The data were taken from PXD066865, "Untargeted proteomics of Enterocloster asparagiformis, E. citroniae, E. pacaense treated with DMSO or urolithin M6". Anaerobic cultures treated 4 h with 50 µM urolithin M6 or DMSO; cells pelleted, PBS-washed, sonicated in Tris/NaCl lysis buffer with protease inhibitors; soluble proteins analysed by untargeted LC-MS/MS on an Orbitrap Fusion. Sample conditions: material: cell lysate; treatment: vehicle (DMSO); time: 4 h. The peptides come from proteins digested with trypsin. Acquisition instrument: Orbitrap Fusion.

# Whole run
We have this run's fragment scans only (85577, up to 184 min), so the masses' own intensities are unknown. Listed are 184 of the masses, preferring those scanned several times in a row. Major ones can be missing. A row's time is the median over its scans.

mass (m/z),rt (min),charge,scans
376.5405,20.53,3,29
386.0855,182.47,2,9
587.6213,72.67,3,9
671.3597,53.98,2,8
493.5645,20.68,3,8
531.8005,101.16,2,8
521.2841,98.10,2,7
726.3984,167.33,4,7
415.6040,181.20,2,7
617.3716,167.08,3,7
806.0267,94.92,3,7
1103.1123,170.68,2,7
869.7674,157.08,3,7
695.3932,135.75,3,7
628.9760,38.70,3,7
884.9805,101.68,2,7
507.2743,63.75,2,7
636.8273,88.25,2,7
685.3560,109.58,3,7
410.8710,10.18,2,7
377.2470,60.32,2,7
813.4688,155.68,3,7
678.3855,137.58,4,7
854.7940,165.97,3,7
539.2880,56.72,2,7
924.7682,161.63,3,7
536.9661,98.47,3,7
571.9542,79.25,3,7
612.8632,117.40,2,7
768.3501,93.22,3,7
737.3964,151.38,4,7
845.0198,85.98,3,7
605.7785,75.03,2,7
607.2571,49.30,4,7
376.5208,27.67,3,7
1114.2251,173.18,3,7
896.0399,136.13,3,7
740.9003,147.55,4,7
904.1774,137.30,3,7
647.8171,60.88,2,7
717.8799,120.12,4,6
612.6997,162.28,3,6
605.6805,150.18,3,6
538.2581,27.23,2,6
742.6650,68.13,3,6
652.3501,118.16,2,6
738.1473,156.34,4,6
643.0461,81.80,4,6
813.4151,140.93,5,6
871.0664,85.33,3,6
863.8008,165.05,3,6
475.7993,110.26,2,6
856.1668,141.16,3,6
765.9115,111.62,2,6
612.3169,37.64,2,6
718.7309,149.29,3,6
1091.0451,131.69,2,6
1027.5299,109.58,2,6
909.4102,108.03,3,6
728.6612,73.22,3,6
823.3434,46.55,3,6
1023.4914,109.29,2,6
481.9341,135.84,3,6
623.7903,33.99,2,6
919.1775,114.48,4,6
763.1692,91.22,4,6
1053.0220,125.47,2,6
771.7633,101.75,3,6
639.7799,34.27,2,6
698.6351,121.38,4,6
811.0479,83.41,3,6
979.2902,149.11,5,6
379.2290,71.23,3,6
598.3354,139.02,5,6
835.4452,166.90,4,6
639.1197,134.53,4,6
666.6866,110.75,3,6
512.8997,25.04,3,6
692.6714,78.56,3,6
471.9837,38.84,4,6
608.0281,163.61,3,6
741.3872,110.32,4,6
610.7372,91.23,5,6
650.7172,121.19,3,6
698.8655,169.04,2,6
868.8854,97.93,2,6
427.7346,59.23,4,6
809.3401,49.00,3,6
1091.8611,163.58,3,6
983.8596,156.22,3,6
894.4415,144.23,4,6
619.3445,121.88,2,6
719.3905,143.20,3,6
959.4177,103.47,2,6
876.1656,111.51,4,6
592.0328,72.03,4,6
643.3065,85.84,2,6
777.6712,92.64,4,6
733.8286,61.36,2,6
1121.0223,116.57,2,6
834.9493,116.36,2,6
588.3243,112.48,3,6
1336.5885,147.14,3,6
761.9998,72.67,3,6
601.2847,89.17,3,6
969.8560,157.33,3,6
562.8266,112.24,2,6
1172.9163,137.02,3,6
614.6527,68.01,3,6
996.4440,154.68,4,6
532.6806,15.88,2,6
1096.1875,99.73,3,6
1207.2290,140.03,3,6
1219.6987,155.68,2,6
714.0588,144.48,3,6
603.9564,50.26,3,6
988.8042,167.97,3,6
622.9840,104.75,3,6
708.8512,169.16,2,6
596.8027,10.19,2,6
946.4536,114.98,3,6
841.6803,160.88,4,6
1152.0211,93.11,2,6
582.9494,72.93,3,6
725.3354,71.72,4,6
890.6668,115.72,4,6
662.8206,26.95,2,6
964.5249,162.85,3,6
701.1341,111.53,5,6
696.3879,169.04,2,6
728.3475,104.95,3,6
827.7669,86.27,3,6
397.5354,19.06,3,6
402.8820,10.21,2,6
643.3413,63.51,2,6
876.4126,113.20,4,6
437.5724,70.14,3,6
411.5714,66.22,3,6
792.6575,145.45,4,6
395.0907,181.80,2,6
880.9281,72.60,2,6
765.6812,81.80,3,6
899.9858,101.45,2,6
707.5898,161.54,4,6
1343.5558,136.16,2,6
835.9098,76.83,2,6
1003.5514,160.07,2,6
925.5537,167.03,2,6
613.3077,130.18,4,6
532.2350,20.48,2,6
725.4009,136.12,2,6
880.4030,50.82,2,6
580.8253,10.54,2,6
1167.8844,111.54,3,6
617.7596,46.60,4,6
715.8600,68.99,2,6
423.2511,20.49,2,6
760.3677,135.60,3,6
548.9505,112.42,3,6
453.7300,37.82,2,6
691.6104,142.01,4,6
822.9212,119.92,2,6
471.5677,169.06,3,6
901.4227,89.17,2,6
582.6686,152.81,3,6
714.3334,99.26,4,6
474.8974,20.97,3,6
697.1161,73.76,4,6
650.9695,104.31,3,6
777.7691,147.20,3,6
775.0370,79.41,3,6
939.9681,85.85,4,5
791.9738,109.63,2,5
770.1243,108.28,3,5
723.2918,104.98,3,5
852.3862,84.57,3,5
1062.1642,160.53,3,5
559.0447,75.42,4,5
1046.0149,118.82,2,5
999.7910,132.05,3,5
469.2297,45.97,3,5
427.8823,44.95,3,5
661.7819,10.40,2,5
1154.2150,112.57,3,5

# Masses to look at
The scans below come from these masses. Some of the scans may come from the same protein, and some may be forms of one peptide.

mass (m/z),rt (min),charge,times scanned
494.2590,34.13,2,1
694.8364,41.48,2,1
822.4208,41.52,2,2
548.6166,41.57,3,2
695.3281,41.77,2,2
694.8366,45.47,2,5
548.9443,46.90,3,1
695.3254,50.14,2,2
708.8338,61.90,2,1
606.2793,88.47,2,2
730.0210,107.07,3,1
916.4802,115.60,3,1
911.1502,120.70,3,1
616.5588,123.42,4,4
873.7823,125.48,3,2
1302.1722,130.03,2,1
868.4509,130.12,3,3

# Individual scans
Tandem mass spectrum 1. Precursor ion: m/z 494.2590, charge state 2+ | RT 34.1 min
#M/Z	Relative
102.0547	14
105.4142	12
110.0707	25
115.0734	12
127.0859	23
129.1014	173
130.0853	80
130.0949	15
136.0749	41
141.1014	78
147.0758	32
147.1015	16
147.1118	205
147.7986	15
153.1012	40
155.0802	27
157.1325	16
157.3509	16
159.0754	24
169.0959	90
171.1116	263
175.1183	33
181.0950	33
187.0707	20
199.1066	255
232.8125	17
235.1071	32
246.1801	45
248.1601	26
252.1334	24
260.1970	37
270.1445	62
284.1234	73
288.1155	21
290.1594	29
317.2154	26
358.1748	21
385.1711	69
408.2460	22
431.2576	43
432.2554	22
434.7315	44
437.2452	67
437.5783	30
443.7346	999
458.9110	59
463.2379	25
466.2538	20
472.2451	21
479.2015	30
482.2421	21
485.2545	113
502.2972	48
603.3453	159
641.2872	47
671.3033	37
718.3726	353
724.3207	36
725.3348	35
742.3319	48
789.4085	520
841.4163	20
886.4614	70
Labelled peaks: 147.1118 = y1 +K | 246.1801 = y2 +V | 317.2154 = y3 +A | 431.2576 = y4 +N | 502.2972 = y5 +A | 603.3453 = y6 +T | 718.3726 = y7 +D | 789.4085 = y8 +A | 886.4614 = y9 +P | 443.7346 = y9^2+ | 199.1066 = b2 +TP | 270.1445 = b3 +A | 385.1711 = b4 +D | 671.3033 = b7 +TAN | 742.3319 = b8 +A | 129.1014 = y1-18 | 130.0853 = y1-17 | 434.7315 = y9-18^2+ | 181.0950 = b2-18 | 252.1334 = b3-18 | 724.3207 = b8-18 | 171.1116 = a2 | 485.2545 = precursor-18^2+ | 141.1014 = internal PA-28 | 159.0754 = internal AD-28 | 169.0959 = internal PA | 187.0707 = internal AD | 284.1234 = internal PAD
Best match: TPADTANAVK [0.99]

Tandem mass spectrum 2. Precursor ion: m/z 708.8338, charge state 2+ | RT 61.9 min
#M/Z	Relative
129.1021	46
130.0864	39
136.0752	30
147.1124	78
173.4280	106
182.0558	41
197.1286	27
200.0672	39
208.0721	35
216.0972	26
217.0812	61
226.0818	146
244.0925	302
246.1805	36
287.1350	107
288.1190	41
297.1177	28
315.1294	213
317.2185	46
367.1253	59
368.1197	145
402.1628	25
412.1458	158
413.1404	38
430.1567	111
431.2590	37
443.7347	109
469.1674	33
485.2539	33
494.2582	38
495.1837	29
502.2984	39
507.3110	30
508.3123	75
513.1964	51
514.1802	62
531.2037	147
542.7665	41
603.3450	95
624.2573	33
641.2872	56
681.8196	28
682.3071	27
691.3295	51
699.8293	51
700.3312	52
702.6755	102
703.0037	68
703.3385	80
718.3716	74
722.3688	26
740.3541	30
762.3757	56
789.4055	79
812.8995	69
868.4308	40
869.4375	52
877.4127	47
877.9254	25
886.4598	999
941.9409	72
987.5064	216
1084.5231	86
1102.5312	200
Against scan 1, the neutral mass is about 429.15 Da heavier. The peaks in common include that scan's y3, y4, y5, y6, y7, y8, y9 and y9^2+.
Labelled peaks: 147.1124 = y1 +K | 246.1805 = y2 +V | 317.2185 = y3 +A | 431.2590 = y4 +N | 502.2984 = y5 +A | 603.3450 = y6 +T | 718.3716 = y7 +D | 789.4055 = y8 +A | 886.4598 = y9 +P | 443.7347 = y9^2+ | 987.5064 = y10 +T | 494.2582 = y10^2+ | 1102.5312 = y11 +D | 244.0925 = b2 +(fo)-TN | 315.1294 = b3 +A | 430.1567 = b4 +D | 531.2037 = b5 +T | 129.1021 = y1-18 | 130.0864 = y1-17 | 869.4375 = y9-17 | 485.2539 = y10-18^2+ | 1084.5231 = y11-18 | 542.7665 = y11-18^2+ | 226.0818 = b2-18 | 297.1177 = b3-18 | 412.1458 = b4-18 | 513.1964 = b5-18 | 514.1802 = b5-17 | 216.0972 = a2 | 287.1350 = a3 | 402.1628 = a4 | 699.8293 = precursor-18^2+ | 217.0812 = internal DT | 288.1190 = internal ADT | 700.3312 = precursor-18^2+ isotope
Best match: (fo)-TNADTPADTANAVK [0.80]; T(fo)NADTPADTANAVK [0.05]

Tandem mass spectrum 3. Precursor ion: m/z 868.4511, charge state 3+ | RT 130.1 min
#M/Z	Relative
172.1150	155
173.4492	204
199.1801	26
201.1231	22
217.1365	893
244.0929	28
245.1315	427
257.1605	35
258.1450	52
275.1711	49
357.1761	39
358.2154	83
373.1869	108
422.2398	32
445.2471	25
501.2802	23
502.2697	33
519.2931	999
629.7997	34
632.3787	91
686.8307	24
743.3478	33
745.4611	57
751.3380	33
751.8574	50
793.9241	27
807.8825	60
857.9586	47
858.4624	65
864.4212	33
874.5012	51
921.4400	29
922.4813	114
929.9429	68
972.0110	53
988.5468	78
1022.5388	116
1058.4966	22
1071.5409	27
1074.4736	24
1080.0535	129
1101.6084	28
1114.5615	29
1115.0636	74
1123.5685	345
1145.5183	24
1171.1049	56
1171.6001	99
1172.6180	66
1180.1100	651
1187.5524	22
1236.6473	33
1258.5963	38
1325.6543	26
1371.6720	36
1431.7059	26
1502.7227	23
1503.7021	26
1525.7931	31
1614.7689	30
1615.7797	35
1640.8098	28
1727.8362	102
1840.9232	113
Labelled peaks: 275.1711 = y2 +QK | 422.2398 = y3 +F | 519.2931 = y4 +P | 632.3787 = y5 +I | 745.4611 = y6 +L | 874.5012 = y7 +E | 988.5468 = y8 +N | 793.9241 = y13^2+ | 857.9586 = y14^2+ +Q | 922.4813 = y15^2+ +E | 972.0110 = y16^2+ +V | 1022.5388 = y17^2+ +T | 1080.0535 = y18^2+ +D | 1123.5685 = y19^2+ +S | 1180.1100 = y20^2+ +L | 1236.6473 = y21^2+ +I | 245.1315 = b2 +MI | 358.2154 = b3 +L | 445.2471 = b4 +S | 1502.7227 = b13 | 751.8574 = b13^2+ | 1615.7797 = b14 +L | 929.9429 = b16^2+ +NE | 257.1605 = y2-18 | 258.1450 = y2-17 | 501.2802 = y4-18 | 502.2697 = y4-17 | 1071.5409 = y18-17^2+ | 1114.5615 = y19-18^2+ | 1115.0636 = y19-17^2+ | 1171.1049 = y20-18^2+ | 1171.6001 = y20-17^2+ | 743.3478 = b13-17^2+ | 921.4400 = b16-17^2+ | 217.1365 = a2 | 201.1231 = internal LS | 244.0929 = internal NE | 357.1761 = internal VEQ | 373.1869 = internal PFQ | 858.4624 = y14^2+ isotope
Best match: MILSDTVEQREEALNELIPFQK [0.99]

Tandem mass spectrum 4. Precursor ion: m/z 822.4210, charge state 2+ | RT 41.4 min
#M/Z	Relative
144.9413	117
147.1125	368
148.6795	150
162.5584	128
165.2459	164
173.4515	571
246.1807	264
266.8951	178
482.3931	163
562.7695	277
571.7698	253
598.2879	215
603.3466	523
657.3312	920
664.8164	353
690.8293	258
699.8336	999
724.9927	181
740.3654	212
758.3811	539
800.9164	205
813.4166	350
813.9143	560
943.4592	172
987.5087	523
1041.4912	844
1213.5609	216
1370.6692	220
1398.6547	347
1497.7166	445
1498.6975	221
Relative to scan 1, the neutral mass is about 656.32 Da heavier. Shared peaks include scan 1's y1, y2 and y6. Shifted by that mass: scan 1's b4 to 1041.4912 (b10 here), b8 to 1398.6547 (b14 here).
Labelled peaks: 147.1125 = y1 +K | 246.1807 = y2 +V | 603.3466 = y6 | 987.5087 = y10 | 657.3312 = b6 | 758.3811 = b7 +T | 1041.4912 = b10 +PAD | 571.7698 = b11^2+ +T | 1213.5609 = b12 +A | 1398.6547 = b14 +NA | 699.8336 = b14^2+ | 1497.7166 = b15 +V | 1370.6692 = y14-18 | 740.3654 = b7-18 | 562.7695 = b11-18^2+ | 598.2879 = b12-18^2+ | 690.8293 = b14-18^2+ | 813.4166 = precursor-18^2+ | 813.9143 = precursor-17^2+
Best match: VRTNADTPADTANAVK [0.90]

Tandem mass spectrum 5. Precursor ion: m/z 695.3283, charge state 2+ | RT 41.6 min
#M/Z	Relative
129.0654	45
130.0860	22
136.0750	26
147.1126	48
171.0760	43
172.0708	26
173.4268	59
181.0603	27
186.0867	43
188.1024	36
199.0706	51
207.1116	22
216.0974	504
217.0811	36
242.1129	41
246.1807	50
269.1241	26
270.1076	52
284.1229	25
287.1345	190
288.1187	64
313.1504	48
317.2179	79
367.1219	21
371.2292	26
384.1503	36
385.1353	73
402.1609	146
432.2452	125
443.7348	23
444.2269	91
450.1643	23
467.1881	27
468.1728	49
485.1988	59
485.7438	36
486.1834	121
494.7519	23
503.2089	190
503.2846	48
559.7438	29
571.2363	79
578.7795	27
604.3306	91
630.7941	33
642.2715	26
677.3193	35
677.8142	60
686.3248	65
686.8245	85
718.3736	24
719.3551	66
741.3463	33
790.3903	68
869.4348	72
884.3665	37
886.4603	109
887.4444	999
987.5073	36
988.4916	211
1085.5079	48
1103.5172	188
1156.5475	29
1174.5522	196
Against scan 1, the neutral mass is about 402.14 Da heavier. Shared peaks include that scan's y1, y2 and y3.
Labelled peaks: 147.1126 = y1 +K | 246.1807 = y2 +V | 317.2179 = y3 +A | 432.2452 = y4 +N(deam) | 503.2846 = y5 +A | 604.3306 = y6 +T | 719.3551 = y7 +D | 790.3903 = y8 +A | 887.4444 = y9 +P | 444.2269 = y9^2+ | 988.4916 = y10 +T | 494.7519 = y10^2+ | 1103.5172 = y11 +D | 1174.5522 = y12 +A | 216.0974 = b2 +TN | 287.1345 = b3 +A | 402.1609 = b4 +D | 503.2089 = b5 +T | 130.0860 = y1-17 | 869.4348 = y9-18 | 485.7438 = y10-18^2+ | 1085.5079 = y11-18 | 1156.5475 = y12-18 | 578.7795 = y12-18^2+ | 199.0706 = b2-17 | 269.1241 = b3-18 | 270.1076 = b3-17 | 384.1503 = b4-18 | 385.1353 = b4-17 | 485.1988 = b5-18 | 486.1834 = b5-17 | 188.1024 = a2 | 686.3248 = precursor-18^2+ | 186.0867 = internal NA | 217.0811 = internal DT | 284.1229 = internal PAD | 288.1187 = internal ADT | 571.2363 = internal PADTAN(deam) | 686.8245 = precursor-18^2+ isotope
Best match: TNADTPADTAN(deam)AVK [0.99]

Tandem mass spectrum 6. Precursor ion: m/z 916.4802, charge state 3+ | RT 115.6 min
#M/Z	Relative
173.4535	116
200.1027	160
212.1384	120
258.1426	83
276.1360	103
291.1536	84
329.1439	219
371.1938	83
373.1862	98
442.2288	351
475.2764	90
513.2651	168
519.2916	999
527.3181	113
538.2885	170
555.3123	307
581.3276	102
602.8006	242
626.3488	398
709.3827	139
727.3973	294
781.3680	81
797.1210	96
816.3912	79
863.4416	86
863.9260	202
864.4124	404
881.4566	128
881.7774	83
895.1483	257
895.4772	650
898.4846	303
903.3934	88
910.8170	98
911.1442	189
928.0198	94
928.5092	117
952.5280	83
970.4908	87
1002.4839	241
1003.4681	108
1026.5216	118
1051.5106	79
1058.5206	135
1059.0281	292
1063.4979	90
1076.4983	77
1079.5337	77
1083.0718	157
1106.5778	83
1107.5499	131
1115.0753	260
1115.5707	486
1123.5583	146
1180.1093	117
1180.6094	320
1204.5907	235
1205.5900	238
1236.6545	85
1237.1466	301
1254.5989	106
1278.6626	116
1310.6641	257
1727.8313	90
Relative to scan 3, this peptide measures about 144.09 Da heavier. Shared peaks include that scan's y4, y19^2+, y20^2+ and y21^2+.
Labelled peaks: 519.2916 = y4 | 1123.5583 = y19^2+ | 1180.1093 = y20^2+ +L | 1236.6545 = y21^2+ +I | 276.1360 = b2 +KM(ox) | 1058.5206 = b18^2+ | 1115.0753 = b19^2+ +I | 1237.1466 = b21^2+ +PF | 258.1426 = y2-17 | 212.1384 = b2-64 | 1106.5778 = b19-17^2+ | 895.1483 = precursor-64^3+ | 910.8170 = precursor-17^3+ | 373.1862 = internal PFQ | 895.4772 = precursor-64^3+ isotope | 911.1442 = precursor-17^3+ isotope | 1059.0281 = b18^2+ isotope | 1115.5707 = b19^2+ isotope | 1180.6094 = y20^2+ isotope
Best match: KM(ox)ILSDTVEQREEALNELIPFQK [0.90]

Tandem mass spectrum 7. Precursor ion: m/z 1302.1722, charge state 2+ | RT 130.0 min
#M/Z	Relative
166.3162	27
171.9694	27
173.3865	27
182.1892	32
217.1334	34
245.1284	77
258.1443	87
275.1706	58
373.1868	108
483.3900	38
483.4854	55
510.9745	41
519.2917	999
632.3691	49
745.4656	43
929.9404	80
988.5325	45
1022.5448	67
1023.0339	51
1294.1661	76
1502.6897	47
The same neutral mass as scan 3, at another charge and at about the same time. The peaks in common include scan 3's b13, b16^2+, y2, y4, y5, y6, y8 and y17^2+.
Labelled peaks: 275.1706 = y2 +QK | 519.2917 = y4 +PF | 632.3691 = y5 +I | 745.4656 = y6 +L | 988.5325 = y8 +NE | 1022.5448 = y17^2+ | 245.1284 = b2 +MI | 1502.6897 = b13 | 929.9404 = b16^2+ +LNE | 258.1443 = y2-17 | 217.1334 = a2 | 373.1868 = internal PFQ
Best match: MILSDTVEQREEALNELIPFQK [0.90]

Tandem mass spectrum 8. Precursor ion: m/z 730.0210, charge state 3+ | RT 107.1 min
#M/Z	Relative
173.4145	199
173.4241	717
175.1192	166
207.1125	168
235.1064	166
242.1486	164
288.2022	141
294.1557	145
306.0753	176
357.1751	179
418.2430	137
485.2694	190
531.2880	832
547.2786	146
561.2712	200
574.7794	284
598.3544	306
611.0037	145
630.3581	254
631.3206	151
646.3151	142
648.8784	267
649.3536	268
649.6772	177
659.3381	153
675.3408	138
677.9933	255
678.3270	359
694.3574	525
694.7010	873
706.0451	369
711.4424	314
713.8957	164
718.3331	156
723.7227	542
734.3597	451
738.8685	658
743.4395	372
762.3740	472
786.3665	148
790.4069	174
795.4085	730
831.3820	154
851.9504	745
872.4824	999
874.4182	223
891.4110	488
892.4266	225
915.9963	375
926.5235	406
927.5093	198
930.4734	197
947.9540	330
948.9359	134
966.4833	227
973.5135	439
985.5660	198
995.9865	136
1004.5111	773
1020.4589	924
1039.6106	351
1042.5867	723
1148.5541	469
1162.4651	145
Labelled peaks: nothing assigned
Best match: unassigned

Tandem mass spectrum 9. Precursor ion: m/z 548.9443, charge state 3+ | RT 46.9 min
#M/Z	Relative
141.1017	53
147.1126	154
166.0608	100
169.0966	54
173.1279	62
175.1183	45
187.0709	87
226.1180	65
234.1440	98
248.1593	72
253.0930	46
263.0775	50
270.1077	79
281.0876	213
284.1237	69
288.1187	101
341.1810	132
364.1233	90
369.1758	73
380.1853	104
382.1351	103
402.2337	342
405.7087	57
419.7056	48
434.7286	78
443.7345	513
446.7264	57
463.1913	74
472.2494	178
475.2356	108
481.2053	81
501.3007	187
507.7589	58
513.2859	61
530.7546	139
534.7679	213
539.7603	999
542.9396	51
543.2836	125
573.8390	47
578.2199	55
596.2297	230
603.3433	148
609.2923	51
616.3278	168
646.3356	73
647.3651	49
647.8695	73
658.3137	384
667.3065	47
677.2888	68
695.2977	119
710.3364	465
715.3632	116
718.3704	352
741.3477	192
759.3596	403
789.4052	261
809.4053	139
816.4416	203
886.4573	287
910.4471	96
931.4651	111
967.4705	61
Relative to scan 4, this peptide measures about 0.98 Da heavier. Recurring here: that scan's y1 and y6. Moved by the same mass: scan 4's b6 to 658.3137, b7 to 759.3596.
Labelled peaks: 147.1126 = y1 +K | 603.3433 = y6 | 718.3704 = y7 +D | 789.4052 = y8 +A | 886.4573 = y9 +P | 443.7345 = y9^2+ | 472.2494 = b4 | 543.2836 = b5 +A | 658.3137 = b6 +D | 759.3596 = b7 +T | 380.1853 = b7^2+ | 434.7286 = y9-18^2+ | 741.3477 = b7-18 | 419.7056 = b8-18^2+ | 542.9396 = precursor-18^3+ | 270.1077 = internal TN(deam)A-18 | 284.1237 = internal PAD | 288.1187 = internal TN(deam)A
Best match: VRTN(deam)ADTPADTANAVK [0.95]

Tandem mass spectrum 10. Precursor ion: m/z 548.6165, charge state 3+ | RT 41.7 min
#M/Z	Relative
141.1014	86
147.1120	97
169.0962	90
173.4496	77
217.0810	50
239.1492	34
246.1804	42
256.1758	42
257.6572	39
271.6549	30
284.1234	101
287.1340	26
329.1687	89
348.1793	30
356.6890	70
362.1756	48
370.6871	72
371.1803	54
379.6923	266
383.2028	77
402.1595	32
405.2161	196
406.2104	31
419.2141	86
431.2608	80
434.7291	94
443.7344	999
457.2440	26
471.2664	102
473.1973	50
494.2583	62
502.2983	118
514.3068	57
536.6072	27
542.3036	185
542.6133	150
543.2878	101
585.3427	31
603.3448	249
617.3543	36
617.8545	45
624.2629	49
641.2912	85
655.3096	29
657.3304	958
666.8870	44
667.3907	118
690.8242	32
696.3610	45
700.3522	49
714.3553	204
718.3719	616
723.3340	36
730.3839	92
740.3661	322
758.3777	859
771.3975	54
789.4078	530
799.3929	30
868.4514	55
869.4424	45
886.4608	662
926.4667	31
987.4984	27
Same neutral mass as scan 4, in a different charge state and at about the same time. The peaks in common include scan 4's b6, b7, y1, y2 and y6.
Labelled peaks: 147.1120 = y1 +K | 246.1804 = y2 +V | 431.2608 = y4 +NA | 502.2983 = y5 +A | 603.3448 = y6 +T | 718.3719 = y7 +D | 789.4078 = y8 +A | 886.4608 = y9 +P | 443.7344 = y9^2+ | 494.2583 = y10^2+ +T | 256.1758 = b2 +VR | 471.2664 = b4 +TN | 542.3036 = b5 +A | 271.6549 = b5^2+ | 657.3304 = b6 +D | 329.1687 = b6^2+ | 758.3777 = b7 +T | 379.6923 = b7^2+ | 926.4667 = b9 +PA | 771.3975 = y8-18 | 868.4514 = y9-18 | 869.4424 = y9-17 | 434.7291 = y9-18^2+ | 239.1492 = b2-17 | 740.3661 = b7-18 | 370.6871 = b7-18^2+ | 371.1803 = b7-17^2+ | 419.2141 = b8-18^2+ | 655.3096 = b13-18^2+ | 690.8242 = b14-18^2+ | 514.3068 = a5 | 730.3839 = a7 | 542.6133 = precursor-18^3+ | 141.1014 = internal PA-28 | 169.0962 = internal PA | 217.0810 = internal DT | 284.1234 = internal PAD | 287.1340 = internal TNA | 402.1595 = internal TNAD
Best match: VRTNADTPADTANAVK [0.99]

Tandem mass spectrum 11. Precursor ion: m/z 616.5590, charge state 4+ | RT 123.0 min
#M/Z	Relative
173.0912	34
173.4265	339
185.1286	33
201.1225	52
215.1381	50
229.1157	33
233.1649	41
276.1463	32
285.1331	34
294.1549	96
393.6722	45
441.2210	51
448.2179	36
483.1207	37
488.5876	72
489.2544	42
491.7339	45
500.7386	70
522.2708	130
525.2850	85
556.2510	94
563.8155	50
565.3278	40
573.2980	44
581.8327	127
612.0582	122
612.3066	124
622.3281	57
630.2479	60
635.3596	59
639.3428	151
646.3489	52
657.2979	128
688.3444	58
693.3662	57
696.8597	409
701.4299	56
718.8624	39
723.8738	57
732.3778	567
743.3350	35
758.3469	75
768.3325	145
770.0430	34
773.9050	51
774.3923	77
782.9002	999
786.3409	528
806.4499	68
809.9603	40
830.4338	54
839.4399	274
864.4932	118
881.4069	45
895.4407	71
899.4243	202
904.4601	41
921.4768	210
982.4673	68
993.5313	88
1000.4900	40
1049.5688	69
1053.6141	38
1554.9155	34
Labelled peaks: nothing assigned
Best match: unknown

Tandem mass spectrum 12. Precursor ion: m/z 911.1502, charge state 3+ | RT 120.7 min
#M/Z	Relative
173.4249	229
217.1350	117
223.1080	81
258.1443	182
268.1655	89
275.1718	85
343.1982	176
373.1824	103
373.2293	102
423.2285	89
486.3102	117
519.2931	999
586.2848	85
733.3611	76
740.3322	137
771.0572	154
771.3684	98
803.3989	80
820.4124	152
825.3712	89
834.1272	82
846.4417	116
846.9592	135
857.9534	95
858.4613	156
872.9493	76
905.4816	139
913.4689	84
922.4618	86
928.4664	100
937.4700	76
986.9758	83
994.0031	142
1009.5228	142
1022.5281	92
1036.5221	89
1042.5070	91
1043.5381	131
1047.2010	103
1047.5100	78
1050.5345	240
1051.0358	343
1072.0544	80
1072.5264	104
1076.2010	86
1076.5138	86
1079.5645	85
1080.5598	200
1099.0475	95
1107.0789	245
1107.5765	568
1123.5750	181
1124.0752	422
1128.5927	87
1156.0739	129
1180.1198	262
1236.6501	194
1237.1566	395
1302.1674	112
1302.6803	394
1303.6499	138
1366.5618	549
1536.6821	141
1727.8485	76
Against scan 6, this peptide measures about 15.99 Da lighter. The peaks in common include scan 6's y4, y19^2+, y20^2+ and y21^2+. Shifted by that mass, divided by the ion's charge: scan 6's b18^2+ to 1050.5345, b19^2+ to 1107.0789.
Labelled peaks: 275.1718 = y2 +QK | 519.2931 = y4 +PF | 857.9534 = y14^2+ | 1022.5281 = y17^2+ +TVE | 1123.5750 = y19^2+ +SD | 1180.1198 = y20^2+ +L | 1236.6501 = y21^2+ +I | 1302.1674 = y22^2+ +M | 373.2293 = b3 +KMI | 486.3102 = b4 +L | 994.0031 = b17^2+ | 1050.5345 = b18^2+ +L | 1107.0789 = b19^2+ +I | 258.1443 = y2-17 | 913.4689 = y15-18^2+ | 905.4816 = precursor-17^3+ | 858.4613 = y14^2+ isotope | 1051.0358 = b18^2+ isotope | 1107.5765 = b19^2+ isotope | 1124.0752 = y19^2+ isotope | 1237.1566 = y21^2+ isotope
Best match: KMILSDTVEQREEALNELIPFQK [0.90]

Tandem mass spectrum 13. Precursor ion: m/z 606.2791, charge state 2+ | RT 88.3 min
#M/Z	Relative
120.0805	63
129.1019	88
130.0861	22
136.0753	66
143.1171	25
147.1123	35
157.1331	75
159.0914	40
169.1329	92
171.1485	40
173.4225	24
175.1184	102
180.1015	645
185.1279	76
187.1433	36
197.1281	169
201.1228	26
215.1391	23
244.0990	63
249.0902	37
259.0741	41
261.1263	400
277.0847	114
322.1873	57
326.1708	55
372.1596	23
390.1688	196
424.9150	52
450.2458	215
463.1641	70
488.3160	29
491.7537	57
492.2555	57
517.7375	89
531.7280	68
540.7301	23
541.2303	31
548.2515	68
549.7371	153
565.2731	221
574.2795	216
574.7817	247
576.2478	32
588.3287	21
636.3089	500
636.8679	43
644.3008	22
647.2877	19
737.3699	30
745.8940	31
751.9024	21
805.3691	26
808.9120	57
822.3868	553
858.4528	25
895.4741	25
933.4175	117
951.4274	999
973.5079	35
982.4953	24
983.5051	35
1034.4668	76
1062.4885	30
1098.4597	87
Labelled peaks: 175.1184 = y1 +R | 322.1873 = y2 +F | 450.2458 = y3 +Q | 565.2731 = y4 +D | 636.3089 = y5 +A | 822.3868 = y6 +W | 951.4274 = y7 +E | 1098.4597 = y8 +M(ox) | 549.7371 = y8^2+ | 261.1263 = b2 +IM(ox) | 390.1688 = b3 +E | 576.2478 = b4 +W | 647.2877 = b5 +A | 805.3691 = y6-17 | 933.4175 = y7-18 | 1034.4668 = y8-64 | 517.7375 = y8-64^2+ | 540.7301 = y8-18^2+ | 197.1281 = b2-64 | 326.1708 = b3-64 | 372.1596 = b3-18 | 548.2515 = a4 | 574.2795 = precursor-64^2+ | 249.0902 = internal M(ox)E-28 | 259.0741 = internal M(ox)E-18 | 277.0847 = internal M(ox)E | 463.1641 = internal M(ox)EW | 120.0805 = immonium F | 159.0914 = immonium W | 574.7817 = precursor-64^2+ isotope
Best match: IM(ox)EWADQFR [0.99]

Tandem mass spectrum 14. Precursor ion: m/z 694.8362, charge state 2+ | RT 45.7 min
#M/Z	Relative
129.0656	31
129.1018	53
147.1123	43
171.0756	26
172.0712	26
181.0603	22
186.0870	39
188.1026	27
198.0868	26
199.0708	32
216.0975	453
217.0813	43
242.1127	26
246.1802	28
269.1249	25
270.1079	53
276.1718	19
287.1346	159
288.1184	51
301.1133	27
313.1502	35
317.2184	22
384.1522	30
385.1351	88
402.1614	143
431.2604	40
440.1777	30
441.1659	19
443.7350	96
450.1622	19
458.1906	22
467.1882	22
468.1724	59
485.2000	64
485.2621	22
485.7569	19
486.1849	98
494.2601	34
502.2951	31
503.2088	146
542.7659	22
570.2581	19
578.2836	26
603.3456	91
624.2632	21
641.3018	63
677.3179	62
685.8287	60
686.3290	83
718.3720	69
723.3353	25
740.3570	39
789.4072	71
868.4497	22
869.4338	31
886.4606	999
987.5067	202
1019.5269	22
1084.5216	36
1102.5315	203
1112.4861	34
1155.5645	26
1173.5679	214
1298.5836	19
Compared with scan 5, the neutral mass is about 0.98 Da lighter. Recurring here: that scan's b2, b3, b4, b5, y1, y2 and y3. Shifted by that mass: that scan's y4 to 431.2604, y5 to 502.2951, y6 to 603.3456, y7 to 718.3720, y8 to 789.4072.
Labelled peaks: 147.1123 = y1 +K | 246.1802 = y2 +V | 317.2184 = y3 +A | 431.2604 = y4 +N | 502.2951 = y5 +A | 603.3456 = y6 +T | 718.3720 = y7 +D | 789.4072 = y8 +A | 886.4606 = y9 +P | 443.7350 = y9^2+ | 987.5067 = y10 +T | 494.2601 = y10^2+ | 1102.5315 = y11 +D | 1173.5679 = y12 +A | 216.0975 = b2 +TN | 287.1346 = b3 +A | 402.1614 = b4 +D | 503.2088 = b5 +T | 129.1018 = y1-18 | 868.4497 = y9-18 | 869.4338 = y9-17 | 1084.5216 = y11-18 | 542.7659 = y11-18^2+ | 1155.5645 = y12-18 | 578.2836 = y12-18^2+ | 198.0868 = b2-18 | 199.0708 = b2-17 | 269.1249 = b3-18 | 270.1079 = b3-17 | 384.1522 = b4-18 | 385.1351 = b4-17 | 485.2000 = b5-18 | 486.1849 = b5-17 | 188.1026 = a2 | 685.8287 = precursor-18^2+ | 686.3290 = precursor-17^2+ | 186.0870 = internal NA | 217.0813 = internal DT | 288.1184 = internal ADT | 301.1133 = internal NAD
Best match: TNADTPADTANAVK [0.99]

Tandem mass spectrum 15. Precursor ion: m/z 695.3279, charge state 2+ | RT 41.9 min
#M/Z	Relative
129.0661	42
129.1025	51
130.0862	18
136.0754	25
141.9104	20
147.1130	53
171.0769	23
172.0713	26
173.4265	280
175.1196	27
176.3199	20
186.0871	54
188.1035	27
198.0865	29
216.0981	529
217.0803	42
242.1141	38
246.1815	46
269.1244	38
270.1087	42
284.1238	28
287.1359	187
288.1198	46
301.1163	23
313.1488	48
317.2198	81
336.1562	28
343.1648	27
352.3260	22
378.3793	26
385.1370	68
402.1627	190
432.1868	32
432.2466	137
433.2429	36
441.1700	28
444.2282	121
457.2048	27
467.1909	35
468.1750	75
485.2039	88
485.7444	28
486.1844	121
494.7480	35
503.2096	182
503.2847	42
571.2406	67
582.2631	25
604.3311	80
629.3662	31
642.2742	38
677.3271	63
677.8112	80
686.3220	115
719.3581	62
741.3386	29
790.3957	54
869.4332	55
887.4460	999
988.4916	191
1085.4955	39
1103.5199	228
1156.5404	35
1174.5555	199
The same precursor as scan 5 and at about the same time. Shared peaks include that scan's y7, y8, y9, y9^2+, y10, y10^2+, y11 and y12.
Labelled peaks: 147.1130 = y1 +K | 246.1815 = y2 +V | 317.2198 = y3 +A | 432.2466 = y4 +N(deam) | 503.2847 = y5 +A | 604.3311 = y6 +T | 719.3581 = y7 +D | 790.3957 = y8 +A | 887.4460 = y9 +P | 444.2282 = y9^2+ | 988.4916 = y10 +T | 494.7480 = y10^2+ | 1103.5199 = y11 +D | 1174.5555 = y12 +A | 216.0981 = b2 +TN | 287.1359 = b3 +A | 402.1627 = b4 +D | 503.2096 = b5 +T | 129.1025 = y1-18 | 130.0862 = y1-17 | 869.4332 = y9-18 | 485.7444 = y10-18^2+ | 1156.5404 = y12-18 | 198.0865 = b2-18 | 269.1244 = b3-18 | 270.1087 = b3-17 | 385.1370 = b4-17 | 485.2039 = b5-18 | 486.1844 = b5-17 | 188.1035 = a2 | 686.3220 = precursor-18^2+ | 186.0871 = internal NA | 217.0803 = internal DT | 284.1238 = internal PAD | 288.1198 = internal ADT | 301.1163 = internal NAD | 571.2406 = internal PADTAN(deam)
Best match: TNADTPADTAN(deam)AVK [0.99]

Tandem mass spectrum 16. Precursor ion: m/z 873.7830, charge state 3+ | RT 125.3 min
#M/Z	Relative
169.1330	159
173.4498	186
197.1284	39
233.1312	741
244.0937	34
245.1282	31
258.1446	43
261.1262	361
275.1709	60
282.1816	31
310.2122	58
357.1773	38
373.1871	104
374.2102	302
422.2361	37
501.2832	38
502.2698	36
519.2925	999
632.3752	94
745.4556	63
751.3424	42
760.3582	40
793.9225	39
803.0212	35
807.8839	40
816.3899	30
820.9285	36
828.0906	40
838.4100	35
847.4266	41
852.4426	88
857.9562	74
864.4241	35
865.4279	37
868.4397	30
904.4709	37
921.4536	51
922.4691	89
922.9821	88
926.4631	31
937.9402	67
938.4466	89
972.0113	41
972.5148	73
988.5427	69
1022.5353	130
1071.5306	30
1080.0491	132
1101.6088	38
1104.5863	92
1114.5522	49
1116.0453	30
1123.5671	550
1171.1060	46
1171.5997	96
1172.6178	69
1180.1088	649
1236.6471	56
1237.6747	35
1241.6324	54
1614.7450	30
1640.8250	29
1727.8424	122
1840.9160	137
Compared with scan 3, this peptide measures about 16.00 Da heavier. The peaks in common include scan 3's y14^2+, y15^2+, y16^2+, y17^2+, y18^2+, y19^2+, y20^2+ and y21^2+. Shifted by that mass, divided by the ion's charge: scan 3's b2 to 261.1262, b3 to 374.2102, b16^2+ to 937.9402.
Labelled peaks: 275.1709 = y2 +QK | 422.2361 = y3 +F | 519.2925 = y4 +P | 632.3752 = y5 +I | 745.4556 = y6 +L | 988.5427 = y8 +NE | 793.9225 = y13^2+ | 857.9562 = y14^2+ +Q | 922.4691 = y15^2+ +E | 972.0113 = y16^2+ +V | 1022.5353 = y17^2+ +T | 1080.0491 = y18^2+ +D | 1123.5671 = y19^2+ +S | 1180.1088 = y20^2+ +L | 1236.6471 = y21^2+ +I | 261.1262 = b2 +M(ox)I | 374.2102 = b3 +L | 816.3899 = b14^2+ | 937.9402 = b16^2+ +NE | 258.1446 = y2-17 | 501.2832 = y4-18 | 502.2698 = y4-17 | 1071.5306 = y18-17^2+ | 1114.5522 = y19-18^2+ | 1171.1060 = y20-18^2+ | 197.1284 = b2-64 | 310.2122 = b3-64 | 751.3424 = b13-17^2+ | 1614.7450 = b14-17 | 807.8839 = b14-17^2+ | 864.4241 = b15-18^2+ | 233.1312 = a2 | 852.4426 = precursor-64^3+ | 244.0937 = internal NE | 245.1282 = internal PF | 357.1773 = internal VEQ | 373.1871 = internal PFQ | 938.4466 = b16^2+ isotope | 972.5148 = y16^2+ isotope | 1171.5997 = y20-18^2+ isotope
Best match: M(ox)ILSDTVEQREEALNELIPFQK [0.99]

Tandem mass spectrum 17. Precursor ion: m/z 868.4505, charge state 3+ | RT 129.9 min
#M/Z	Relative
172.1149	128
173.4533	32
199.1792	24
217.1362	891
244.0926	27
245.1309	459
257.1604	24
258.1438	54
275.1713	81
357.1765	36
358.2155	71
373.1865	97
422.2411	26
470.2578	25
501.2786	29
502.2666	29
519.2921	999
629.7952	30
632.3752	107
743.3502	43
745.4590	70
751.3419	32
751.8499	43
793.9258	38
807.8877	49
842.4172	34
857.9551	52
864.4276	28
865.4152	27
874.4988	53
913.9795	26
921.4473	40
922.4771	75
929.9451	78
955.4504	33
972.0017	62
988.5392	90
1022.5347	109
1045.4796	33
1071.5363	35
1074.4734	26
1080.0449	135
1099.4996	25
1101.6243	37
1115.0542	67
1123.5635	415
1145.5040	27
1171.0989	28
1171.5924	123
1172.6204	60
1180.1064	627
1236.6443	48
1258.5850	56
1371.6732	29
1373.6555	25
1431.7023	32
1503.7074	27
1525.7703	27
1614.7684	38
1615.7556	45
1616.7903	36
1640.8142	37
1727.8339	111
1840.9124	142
Same neutral mass as scan 7, at another charge and at about the same time. Recurring here: scan 7's b2, b16^2+, y2, y4, y5, y6, y8 and y17^2+.
Labelled peaks: 275.1713 = y2 +QK | 422.2411 = y3 +F | 519.2921 = y4 +P | 632.3752 = y5 +I | 745.4590 = y6 +L | 874.4988 = y7 +E | 988.5392 = y8 +N | 1101.6243 = y9 +L | 793.9258 = y13^2+ | 857.9551 = y14^2+ +Q | 922.4771 = y15^2+ +E | 972.0017 = y16^2+ +V | 1022.5347 = y17^2+ +T | 1080.0449 = y18^2+ +D | 1123.5635 = y19^2+ +S | 1180.1064 = y20^2+ +L | 1236.6443 = y21^2+ +I | 245.1309 = b2 +MI | 358.2155 = b3 +L | 751.8499 = b13^2+ | 865.4152 = b15^2+ +LN | 929.9451 = b16^2+ +E | 257.1604 = y2-18 | 258.1438 = y2-17 | 501.2786 = y4-18 | 502.2666 = y4-17 | 1071.5363 = y18-17^2+ | 1115.0542 = y19-17^2+ | 1171.0989 = y20-18^2+ | 1171.5924 = y20-17^2+ | 743.3502 = b13-17^2+ | 217.1362 = a2 | 244.0926 = internal NE | 357.1765 = internal VEQ | 373.1865 = internal PFQ | 470.2578 = internal LNEL
Best match: MILSDTVEQREEALNELIPFQK [0.99]

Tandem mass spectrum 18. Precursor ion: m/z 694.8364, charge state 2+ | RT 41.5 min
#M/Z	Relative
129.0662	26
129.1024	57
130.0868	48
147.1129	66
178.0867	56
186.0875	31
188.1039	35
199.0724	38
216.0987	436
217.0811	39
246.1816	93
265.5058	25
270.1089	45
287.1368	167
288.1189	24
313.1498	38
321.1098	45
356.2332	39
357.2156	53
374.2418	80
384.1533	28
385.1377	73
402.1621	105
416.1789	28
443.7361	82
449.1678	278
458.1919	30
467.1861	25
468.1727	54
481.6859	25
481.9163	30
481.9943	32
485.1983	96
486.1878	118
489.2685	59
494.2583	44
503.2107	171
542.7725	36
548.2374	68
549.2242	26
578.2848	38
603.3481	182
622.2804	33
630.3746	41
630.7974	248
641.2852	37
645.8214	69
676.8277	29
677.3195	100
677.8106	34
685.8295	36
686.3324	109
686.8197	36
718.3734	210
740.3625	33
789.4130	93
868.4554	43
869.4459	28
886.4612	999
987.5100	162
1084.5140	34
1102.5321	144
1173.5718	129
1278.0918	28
The same precursor as scan 14, but 4 min earlier. The peaks in common include scan 14's y7, y8, y9, y9^2+, y10, y10^2+, y11 and y12.
Labelled peaks: 147.1129 = y1 +K | 246.1816 = y2 +V | 603.3481 = y6 | 718.3734 = y7 +D | 789.4130 = y8 +A | 886.4612 = y9 +P | 443.7361 = y9^2+ | 987.5100 = y10 +T | 494.2583 = y10^2+ | 1102.5321 = y11 +D | 1173.5718 = y12 +A | 216.0987 = b2 +TN | 287.1368 = b3 +A | 402.1621 = b4 +D | 503.2107 = b5 +T | 129.1024 = y1-18 | 130.0868 = y1-17 | 868.4554 = y9-18 | 869.4459 = y9-17 | 1084.5140 = y11-18 | 542.7725 = y11-18^2+ | 578.2848 = y12-18^2+ | 199.0724 = b2-17 | 270.1089 = b3-17 | 384.1533 = b4-18 | 385.1377 = b4-17 | 485.1983 = b5-18 | 486.1878 = b5-17 | 188.1039 = a2 | 685.8295 = precursor-18^2+ | 686.3324 = precursor-17^2+ | 186.0875 = internal NA | 217.0811 = internal DT | 288.1189 = internal ADT
Best match: TNADTPADTANAVK [0.99]

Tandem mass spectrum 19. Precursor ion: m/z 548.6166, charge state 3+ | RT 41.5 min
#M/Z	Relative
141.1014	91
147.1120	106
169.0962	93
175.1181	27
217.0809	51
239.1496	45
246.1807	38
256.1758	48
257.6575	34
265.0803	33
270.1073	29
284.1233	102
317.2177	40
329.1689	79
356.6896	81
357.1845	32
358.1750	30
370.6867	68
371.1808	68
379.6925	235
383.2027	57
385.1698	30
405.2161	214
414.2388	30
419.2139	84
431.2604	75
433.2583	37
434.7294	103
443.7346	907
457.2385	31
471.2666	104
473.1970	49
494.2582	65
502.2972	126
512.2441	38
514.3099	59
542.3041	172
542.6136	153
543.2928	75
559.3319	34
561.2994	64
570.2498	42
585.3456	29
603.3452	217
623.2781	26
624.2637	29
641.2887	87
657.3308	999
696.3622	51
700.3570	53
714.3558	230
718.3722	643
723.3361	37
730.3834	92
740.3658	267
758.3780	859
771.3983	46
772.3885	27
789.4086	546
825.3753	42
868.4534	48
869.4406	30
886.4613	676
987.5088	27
The same precursor as scan 10 and at about the same time. Recurring here: that scan's y4, y5, y6, y7, y8, y9, y9^2+ and y10^2+.
Labelled peaks: 147.1120 = y1 +K | 246.1807 = y2 +V | 317.2177 = y3 +A | 431.2604 = y4 +N | 502.2972 = y5 +A | 603.3452 = y6 +T | 718.3722 = y7 +D | 789.4086 = y8 +A | 886.4613 = y9 +P | 443.7346 = y9^2+ | 987.5088 = y10 +T | 494.2582 = y10^2+ | 256.1758 = b2 +VR | 471.2666 = b4 +TN | 542.3041 = b5 +A | 657.3308 = b6 +D | 329.1689 = b6^2+ | 758.3780 = b7 +T | 379.6925 = b7^2+ | 700.3570 = y7-18 | 771.3983 = y8-18 | 772.3885 = y8-17 | 868.4534 = y9-18 | 869.4406 = y9-17 | 434.7294 = y9-18^2+ | 239.1496 = b2-17 | 740.3658 = b7-18 | 370.6867 = b7-18^2+ | 371.1808 = b7-17^2+ | 419.2139 = b8-18^2+ | 512.2441 = b10-18^2+ | 514.3099 = a5 | 730.3834 = a7 | 542.6136 = precursor-18^3+ | 141.1014 = internal PA-28 | 169.0962 = internal PA | 217.0809 = internal DT | 284.1233 = internal PAD | 385.1698 = internal ADTP | 570.2498 = internal PADTAN
Best match: VRTNADTPADTANAVK [0.99]

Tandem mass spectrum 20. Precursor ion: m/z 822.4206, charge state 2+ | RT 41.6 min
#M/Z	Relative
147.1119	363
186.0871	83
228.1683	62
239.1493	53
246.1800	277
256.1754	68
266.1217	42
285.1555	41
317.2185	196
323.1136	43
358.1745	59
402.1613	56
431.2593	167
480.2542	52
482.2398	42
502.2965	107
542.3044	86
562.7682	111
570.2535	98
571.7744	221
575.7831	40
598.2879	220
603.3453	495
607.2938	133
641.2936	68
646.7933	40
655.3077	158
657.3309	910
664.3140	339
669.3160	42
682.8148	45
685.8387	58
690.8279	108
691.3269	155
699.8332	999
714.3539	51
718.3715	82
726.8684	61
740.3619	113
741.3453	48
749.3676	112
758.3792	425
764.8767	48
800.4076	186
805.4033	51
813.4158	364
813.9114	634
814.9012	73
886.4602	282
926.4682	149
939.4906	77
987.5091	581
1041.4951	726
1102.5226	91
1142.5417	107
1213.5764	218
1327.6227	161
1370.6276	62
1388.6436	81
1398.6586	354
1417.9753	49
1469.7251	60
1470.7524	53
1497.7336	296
Same precursor as scan 4 and at about the same time. Shared peaks include that scan's b12, b14, b14^2+, b15, y1, y2, y6 and y10.
Labelled peaks: 147.1119 = y1 +K | 246.1800 = y2 +V | 317.2185 = y3 +A | 431.2593 = y4 +N | 502.2965 = y5 +A | 603.3453 = y6 +T | 718.3715 = y7 +D | 886.4602 = y9 +PA | 987.5091 = y10 +T | 256.1754 = b2 +VR | 542.3044 = b5 +TNA | 657.3309 = b6 +D | 758.3792 = b7 +T | 926.4682 = b9 +PA | 1041.4951 = b10 +D | 1142.5417 = b11 +T | 571.7744 = b11^2+ | 1213.5764 = b12 +A | 607.2938 = b12^2+ | 1327.6227 = b13 +N | 664.3140 = b13^2+ | 1398.6586 = b14 +A | 699.8332 = b14^2+ | 1497.7336 = b15 +V | 749.3676 = b15^2+ | 228.1683 = y2-18 | 239.1493 = b2-17 | 740.3619 = b7-18 | 741.3453 = b7-17 | 562.7682 = b11-18^2+ | 598.2879 = b12-18^2+ | 655.3077 = b13-18^2+ | 690.8279 = b14-18^2+ | 1469.7251 = a15 | 813.4158 = precursor-18^2+ | 813.9114 = precursor-17^2+ | 186.0871 = internal NA | 285.1555 = internal NAV | 358.1745 = internal TANA | 402.1613 = internal TNAD | 570.2535 = internal PADTAN | 691.3269 = b14-18^2+ isotope
Best match: VRTNADTPADTANAVK [0.99]

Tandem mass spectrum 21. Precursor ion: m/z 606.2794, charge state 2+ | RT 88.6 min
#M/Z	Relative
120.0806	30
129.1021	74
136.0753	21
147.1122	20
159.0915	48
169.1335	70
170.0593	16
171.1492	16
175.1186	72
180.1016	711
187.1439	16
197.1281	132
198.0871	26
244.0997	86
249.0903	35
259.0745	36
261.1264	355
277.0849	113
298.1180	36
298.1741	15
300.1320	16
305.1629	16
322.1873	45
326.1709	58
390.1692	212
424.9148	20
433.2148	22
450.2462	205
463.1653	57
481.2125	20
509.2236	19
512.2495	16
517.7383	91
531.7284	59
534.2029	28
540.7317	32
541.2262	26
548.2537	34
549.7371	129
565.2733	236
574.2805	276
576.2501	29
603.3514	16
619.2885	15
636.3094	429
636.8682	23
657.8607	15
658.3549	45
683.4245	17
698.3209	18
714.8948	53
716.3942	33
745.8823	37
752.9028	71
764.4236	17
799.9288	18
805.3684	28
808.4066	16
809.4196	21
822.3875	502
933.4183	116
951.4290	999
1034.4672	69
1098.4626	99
Same precursor as scan 13 and at about the same time. Recurring here: scan 13's y2, y3, y4, y5, y6, y7, y8 and y8^2+.
Labelled peaks: 175.1186 = y1 +R | 322.1873 = y2 +F | 450.2462 = y3 +Q | 565.2733 = y4 +D | 636.3094 = y5 +A | 822.3875 = y6 +W | 951.4290 = y7 +E | 1098.4626 = y8 +M(ox) | 549.7371 = y8^2+ | 261.1264 = b2 +IM(ox) | 390.1692 = b3 +E | 576.2501 = b4 +W | 305.1629 = y2-17 | 433.2148 = y3-17 | 619.2885 = y5-17 | 805.3684 = y6-17 | 933.4183 = y7-18 | 1034.4672 = y8-64 | 517.7383 = y8-64^2+ | 540.7317 = y8-18^2+ | 541.2262 = y8-17^2+ | 197.1281 = b2-64 | 326.1709 = b3-64 | 512.2495 = b4-64 | 548.2537 = a4 | 574.2805 = precursor-64^2+ | 249.0903 = internal M(ox)E-28 | 259.0745 = internal M(ox)E-18 | 277.0849 = internal M(ox)E | 463.1653 = internal M(ox)EW | 534.2029 = internal M(ox)EWA | 120.0806 = immonium F | 159.0915 = immonium W
Best match: IM(ox)EWADQFR [0.99]

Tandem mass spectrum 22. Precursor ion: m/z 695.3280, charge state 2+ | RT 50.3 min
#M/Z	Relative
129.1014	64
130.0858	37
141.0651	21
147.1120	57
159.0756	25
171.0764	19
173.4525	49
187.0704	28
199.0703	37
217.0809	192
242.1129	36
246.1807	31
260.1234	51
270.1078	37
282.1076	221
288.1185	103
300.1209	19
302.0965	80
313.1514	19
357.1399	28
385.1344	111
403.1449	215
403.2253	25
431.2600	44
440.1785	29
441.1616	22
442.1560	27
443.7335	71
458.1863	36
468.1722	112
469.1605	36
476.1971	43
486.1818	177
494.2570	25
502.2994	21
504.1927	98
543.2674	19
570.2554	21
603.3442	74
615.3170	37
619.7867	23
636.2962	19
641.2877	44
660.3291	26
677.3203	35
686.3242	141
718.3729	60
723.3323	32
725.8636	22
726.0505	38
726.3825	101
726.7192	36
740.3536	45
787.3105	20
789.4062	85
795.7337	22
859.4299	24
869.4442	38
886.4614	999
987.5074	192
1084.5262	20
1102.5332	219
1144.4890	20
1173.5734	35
Compared with scan 18, the neutral mass is about 0.98 Da heavier. Shared peaks include that scan's y7, y8, y9, y9^2+, y10, y10^2+, y11 and y12. Moved by the same mass: scan 18's b2 to 217.0809, b3 to 288.1185, b4 to 403.1449, b5 to 504.1927.
Labelled peaks: 147.1120 = y1 +K | 246.1807 = y2 +V | 431.2600 = y4 +NA | 502.2994 = y5 +A | 603.3442 = y6 +T | 718.3729 = y7 +D | 789.4062 = y8 +A | 886.4614 = y9 +P | 443.7335 = y9^2+ | 987.5074 = y10 +T | 494.2570 = y10^2+ | 1102.5332 = y11 +D | 1173.5734 = y12 +A | 217.0809 = b2 +TN(deam) | 288.1185 = b3 +A | 403.1449 = b4 +D | 504.1927 = b5 +T | 787.3105 = b8 +PAD | 129.1014 = y1-18 | 130.0858 = y1-17 | 1084.5262 = y11-18 | 199.0703 = b2-18 | 270.1078 = b3-18 | 385.1344 = b4-18 | 486.1818 = b5-18 | 260.1234 = a3 | 476.1971 = a5 | 686.3242 = precursor-18^2+ | 159.0756 = internal N(deam)A-28 | 187.0704 = internal N(deam)A | 302.0965 = internal N(deam)AD
Best match: TN(deam)ADTPADTANAVK [0.98]

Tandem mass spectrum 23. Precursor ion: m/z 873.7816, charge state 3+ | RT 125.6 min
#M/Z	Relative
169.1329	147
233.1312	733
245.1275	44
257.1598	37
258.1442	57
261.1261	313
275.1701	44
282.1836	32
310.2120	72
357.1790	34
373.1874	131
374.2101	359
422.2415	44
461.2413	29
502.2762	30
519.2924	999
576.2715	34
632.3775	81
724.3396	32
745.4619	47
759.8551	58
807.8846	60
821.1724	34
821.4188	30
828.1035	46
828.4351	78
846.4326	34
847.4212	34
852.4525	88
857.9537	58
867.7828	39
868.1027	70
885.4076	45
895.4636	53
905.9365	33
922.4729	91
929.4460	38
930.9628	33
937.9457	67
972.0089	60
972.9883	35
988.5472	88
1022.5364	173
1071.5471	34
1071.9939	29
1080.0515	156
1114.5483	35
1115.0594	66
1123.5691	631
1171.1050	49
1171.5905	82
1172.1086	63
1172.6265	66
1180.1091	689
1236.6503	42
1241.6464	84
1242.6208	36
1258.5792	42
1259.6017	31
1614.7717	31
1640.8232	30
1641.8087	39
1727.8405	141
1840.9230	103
Same precursor as scan 16 and at about the same time. Recurring here: scan 16's y14^2+, y15^2+, y16^2+, y17^2+, y18^2+, y19^2+, y20^2+ and y21^2+.
Labelled peaks: 275.1701 = y2 +QK | 422.2415 = y3 +F | 519.2924 = y4 +P | 632.3775 = y5 +I | 745.4619 = y6 +L | 988.5472 = y8 +NE | 857.9537 = y14^2+ | 922.4729 = y15^2+ +E | 972.0089 = y16^2+ +V | 1022.5364 = y17^2+ +T | 1080.0515 = y18^2+ +D | 1123.5691 = y19^2+ +S | 1180.1091 = y20^2+ +L | 1236.6503 = y21^2+ +I | 261.1261 = b2 +M(ox)I | 374.2101 = b3 +L | 461.2413 = b4 +S | 576.2715 = b5 +D | 724.3396 = b12^2+ | 759.8551 = b13^2+ +A | 937.9457 = b16^2+ +LNE | 257.1598 = y2-18 | 258.1442 = y2-17 | 1071.5471 = y18-17^2+ | 1114.5483 = y19-18^2+ | 1115.0594 = y19-17^2+ | 1171.1050 = y20-18^2+ | 310.2120 = b3-64 | 1171.5905 = b10-18 | 1614.7717 = b14-17 | 807.8846 = b14-17^2+ | 1727.8405 = b15-18 | 233.1312 = a2 | 852.4525 = precursor-64^3+ | 867.7828 = precursor-18^3+ | 868.1027 = precursor-17^3+ | 245.1275 = internal PF | 357.1790 = internal VEQ | 373.1874 = internal PFQ
Best match: M(ox)ILSDTVEQREEALNELIPFQK [0.99]

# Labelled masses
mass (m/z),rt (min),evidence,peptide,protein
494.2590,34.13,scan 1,TPADTANAVK,ppdK
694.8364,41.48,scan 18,TNADTPADTANAVK,ppdK
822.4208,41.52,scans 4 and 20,VRTNADTPADTANAVK,ppdK
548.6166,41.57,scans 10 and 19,VRTNADTPADTANAVK,ppdK
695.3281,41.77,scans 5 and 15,TNADTPADTAN(deam)AVK,ppdK
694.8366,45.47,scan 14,TNADTPADTANAVK,ppdK
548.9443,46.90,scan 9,VRTN(deam)ADTPADTANAVK,ppdK
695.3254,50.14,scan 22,TN(deam)ADTPADTANAVK,ppdK
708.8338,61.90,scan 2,(fo)-TNADTPADTANAVK (site uncertain),ppdK
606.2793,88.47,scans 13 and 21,IM(ox)EWADQFR,ppdK
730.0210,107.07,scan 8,unlabelled,-
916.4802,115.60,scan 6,KM(ox)ILSDTVEQREEALNELIPFQK,ppdK
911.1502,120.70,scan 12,KMILSDTVEQREEALNELIPFQK,ppdK
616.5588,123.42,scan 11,unlabelled,-
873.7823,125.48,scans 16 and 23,M(ox)ILSDTVEQREEALNELIPFQK,ppdK
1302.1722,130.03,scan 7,MILSDTVEQREEALNELIPFQK,ppdK
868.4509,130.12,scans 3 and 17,MILSDTVEQREEALNELIPFQK,ppdK

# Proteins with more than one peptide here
- Scans 1, 2, 3, 4, 5, 6, 7, 9, 10, 12, 13, 14, 15, 16, 17, 18, 19, 20, 21, 22 and 23: 6 peptides of Pyruvate, phosphate dikinase (ppdK, C0CX47, [Clostridium] asparagiforme). These scans cover residues 526-534, 538-553 and 579-601 of its 876 residues.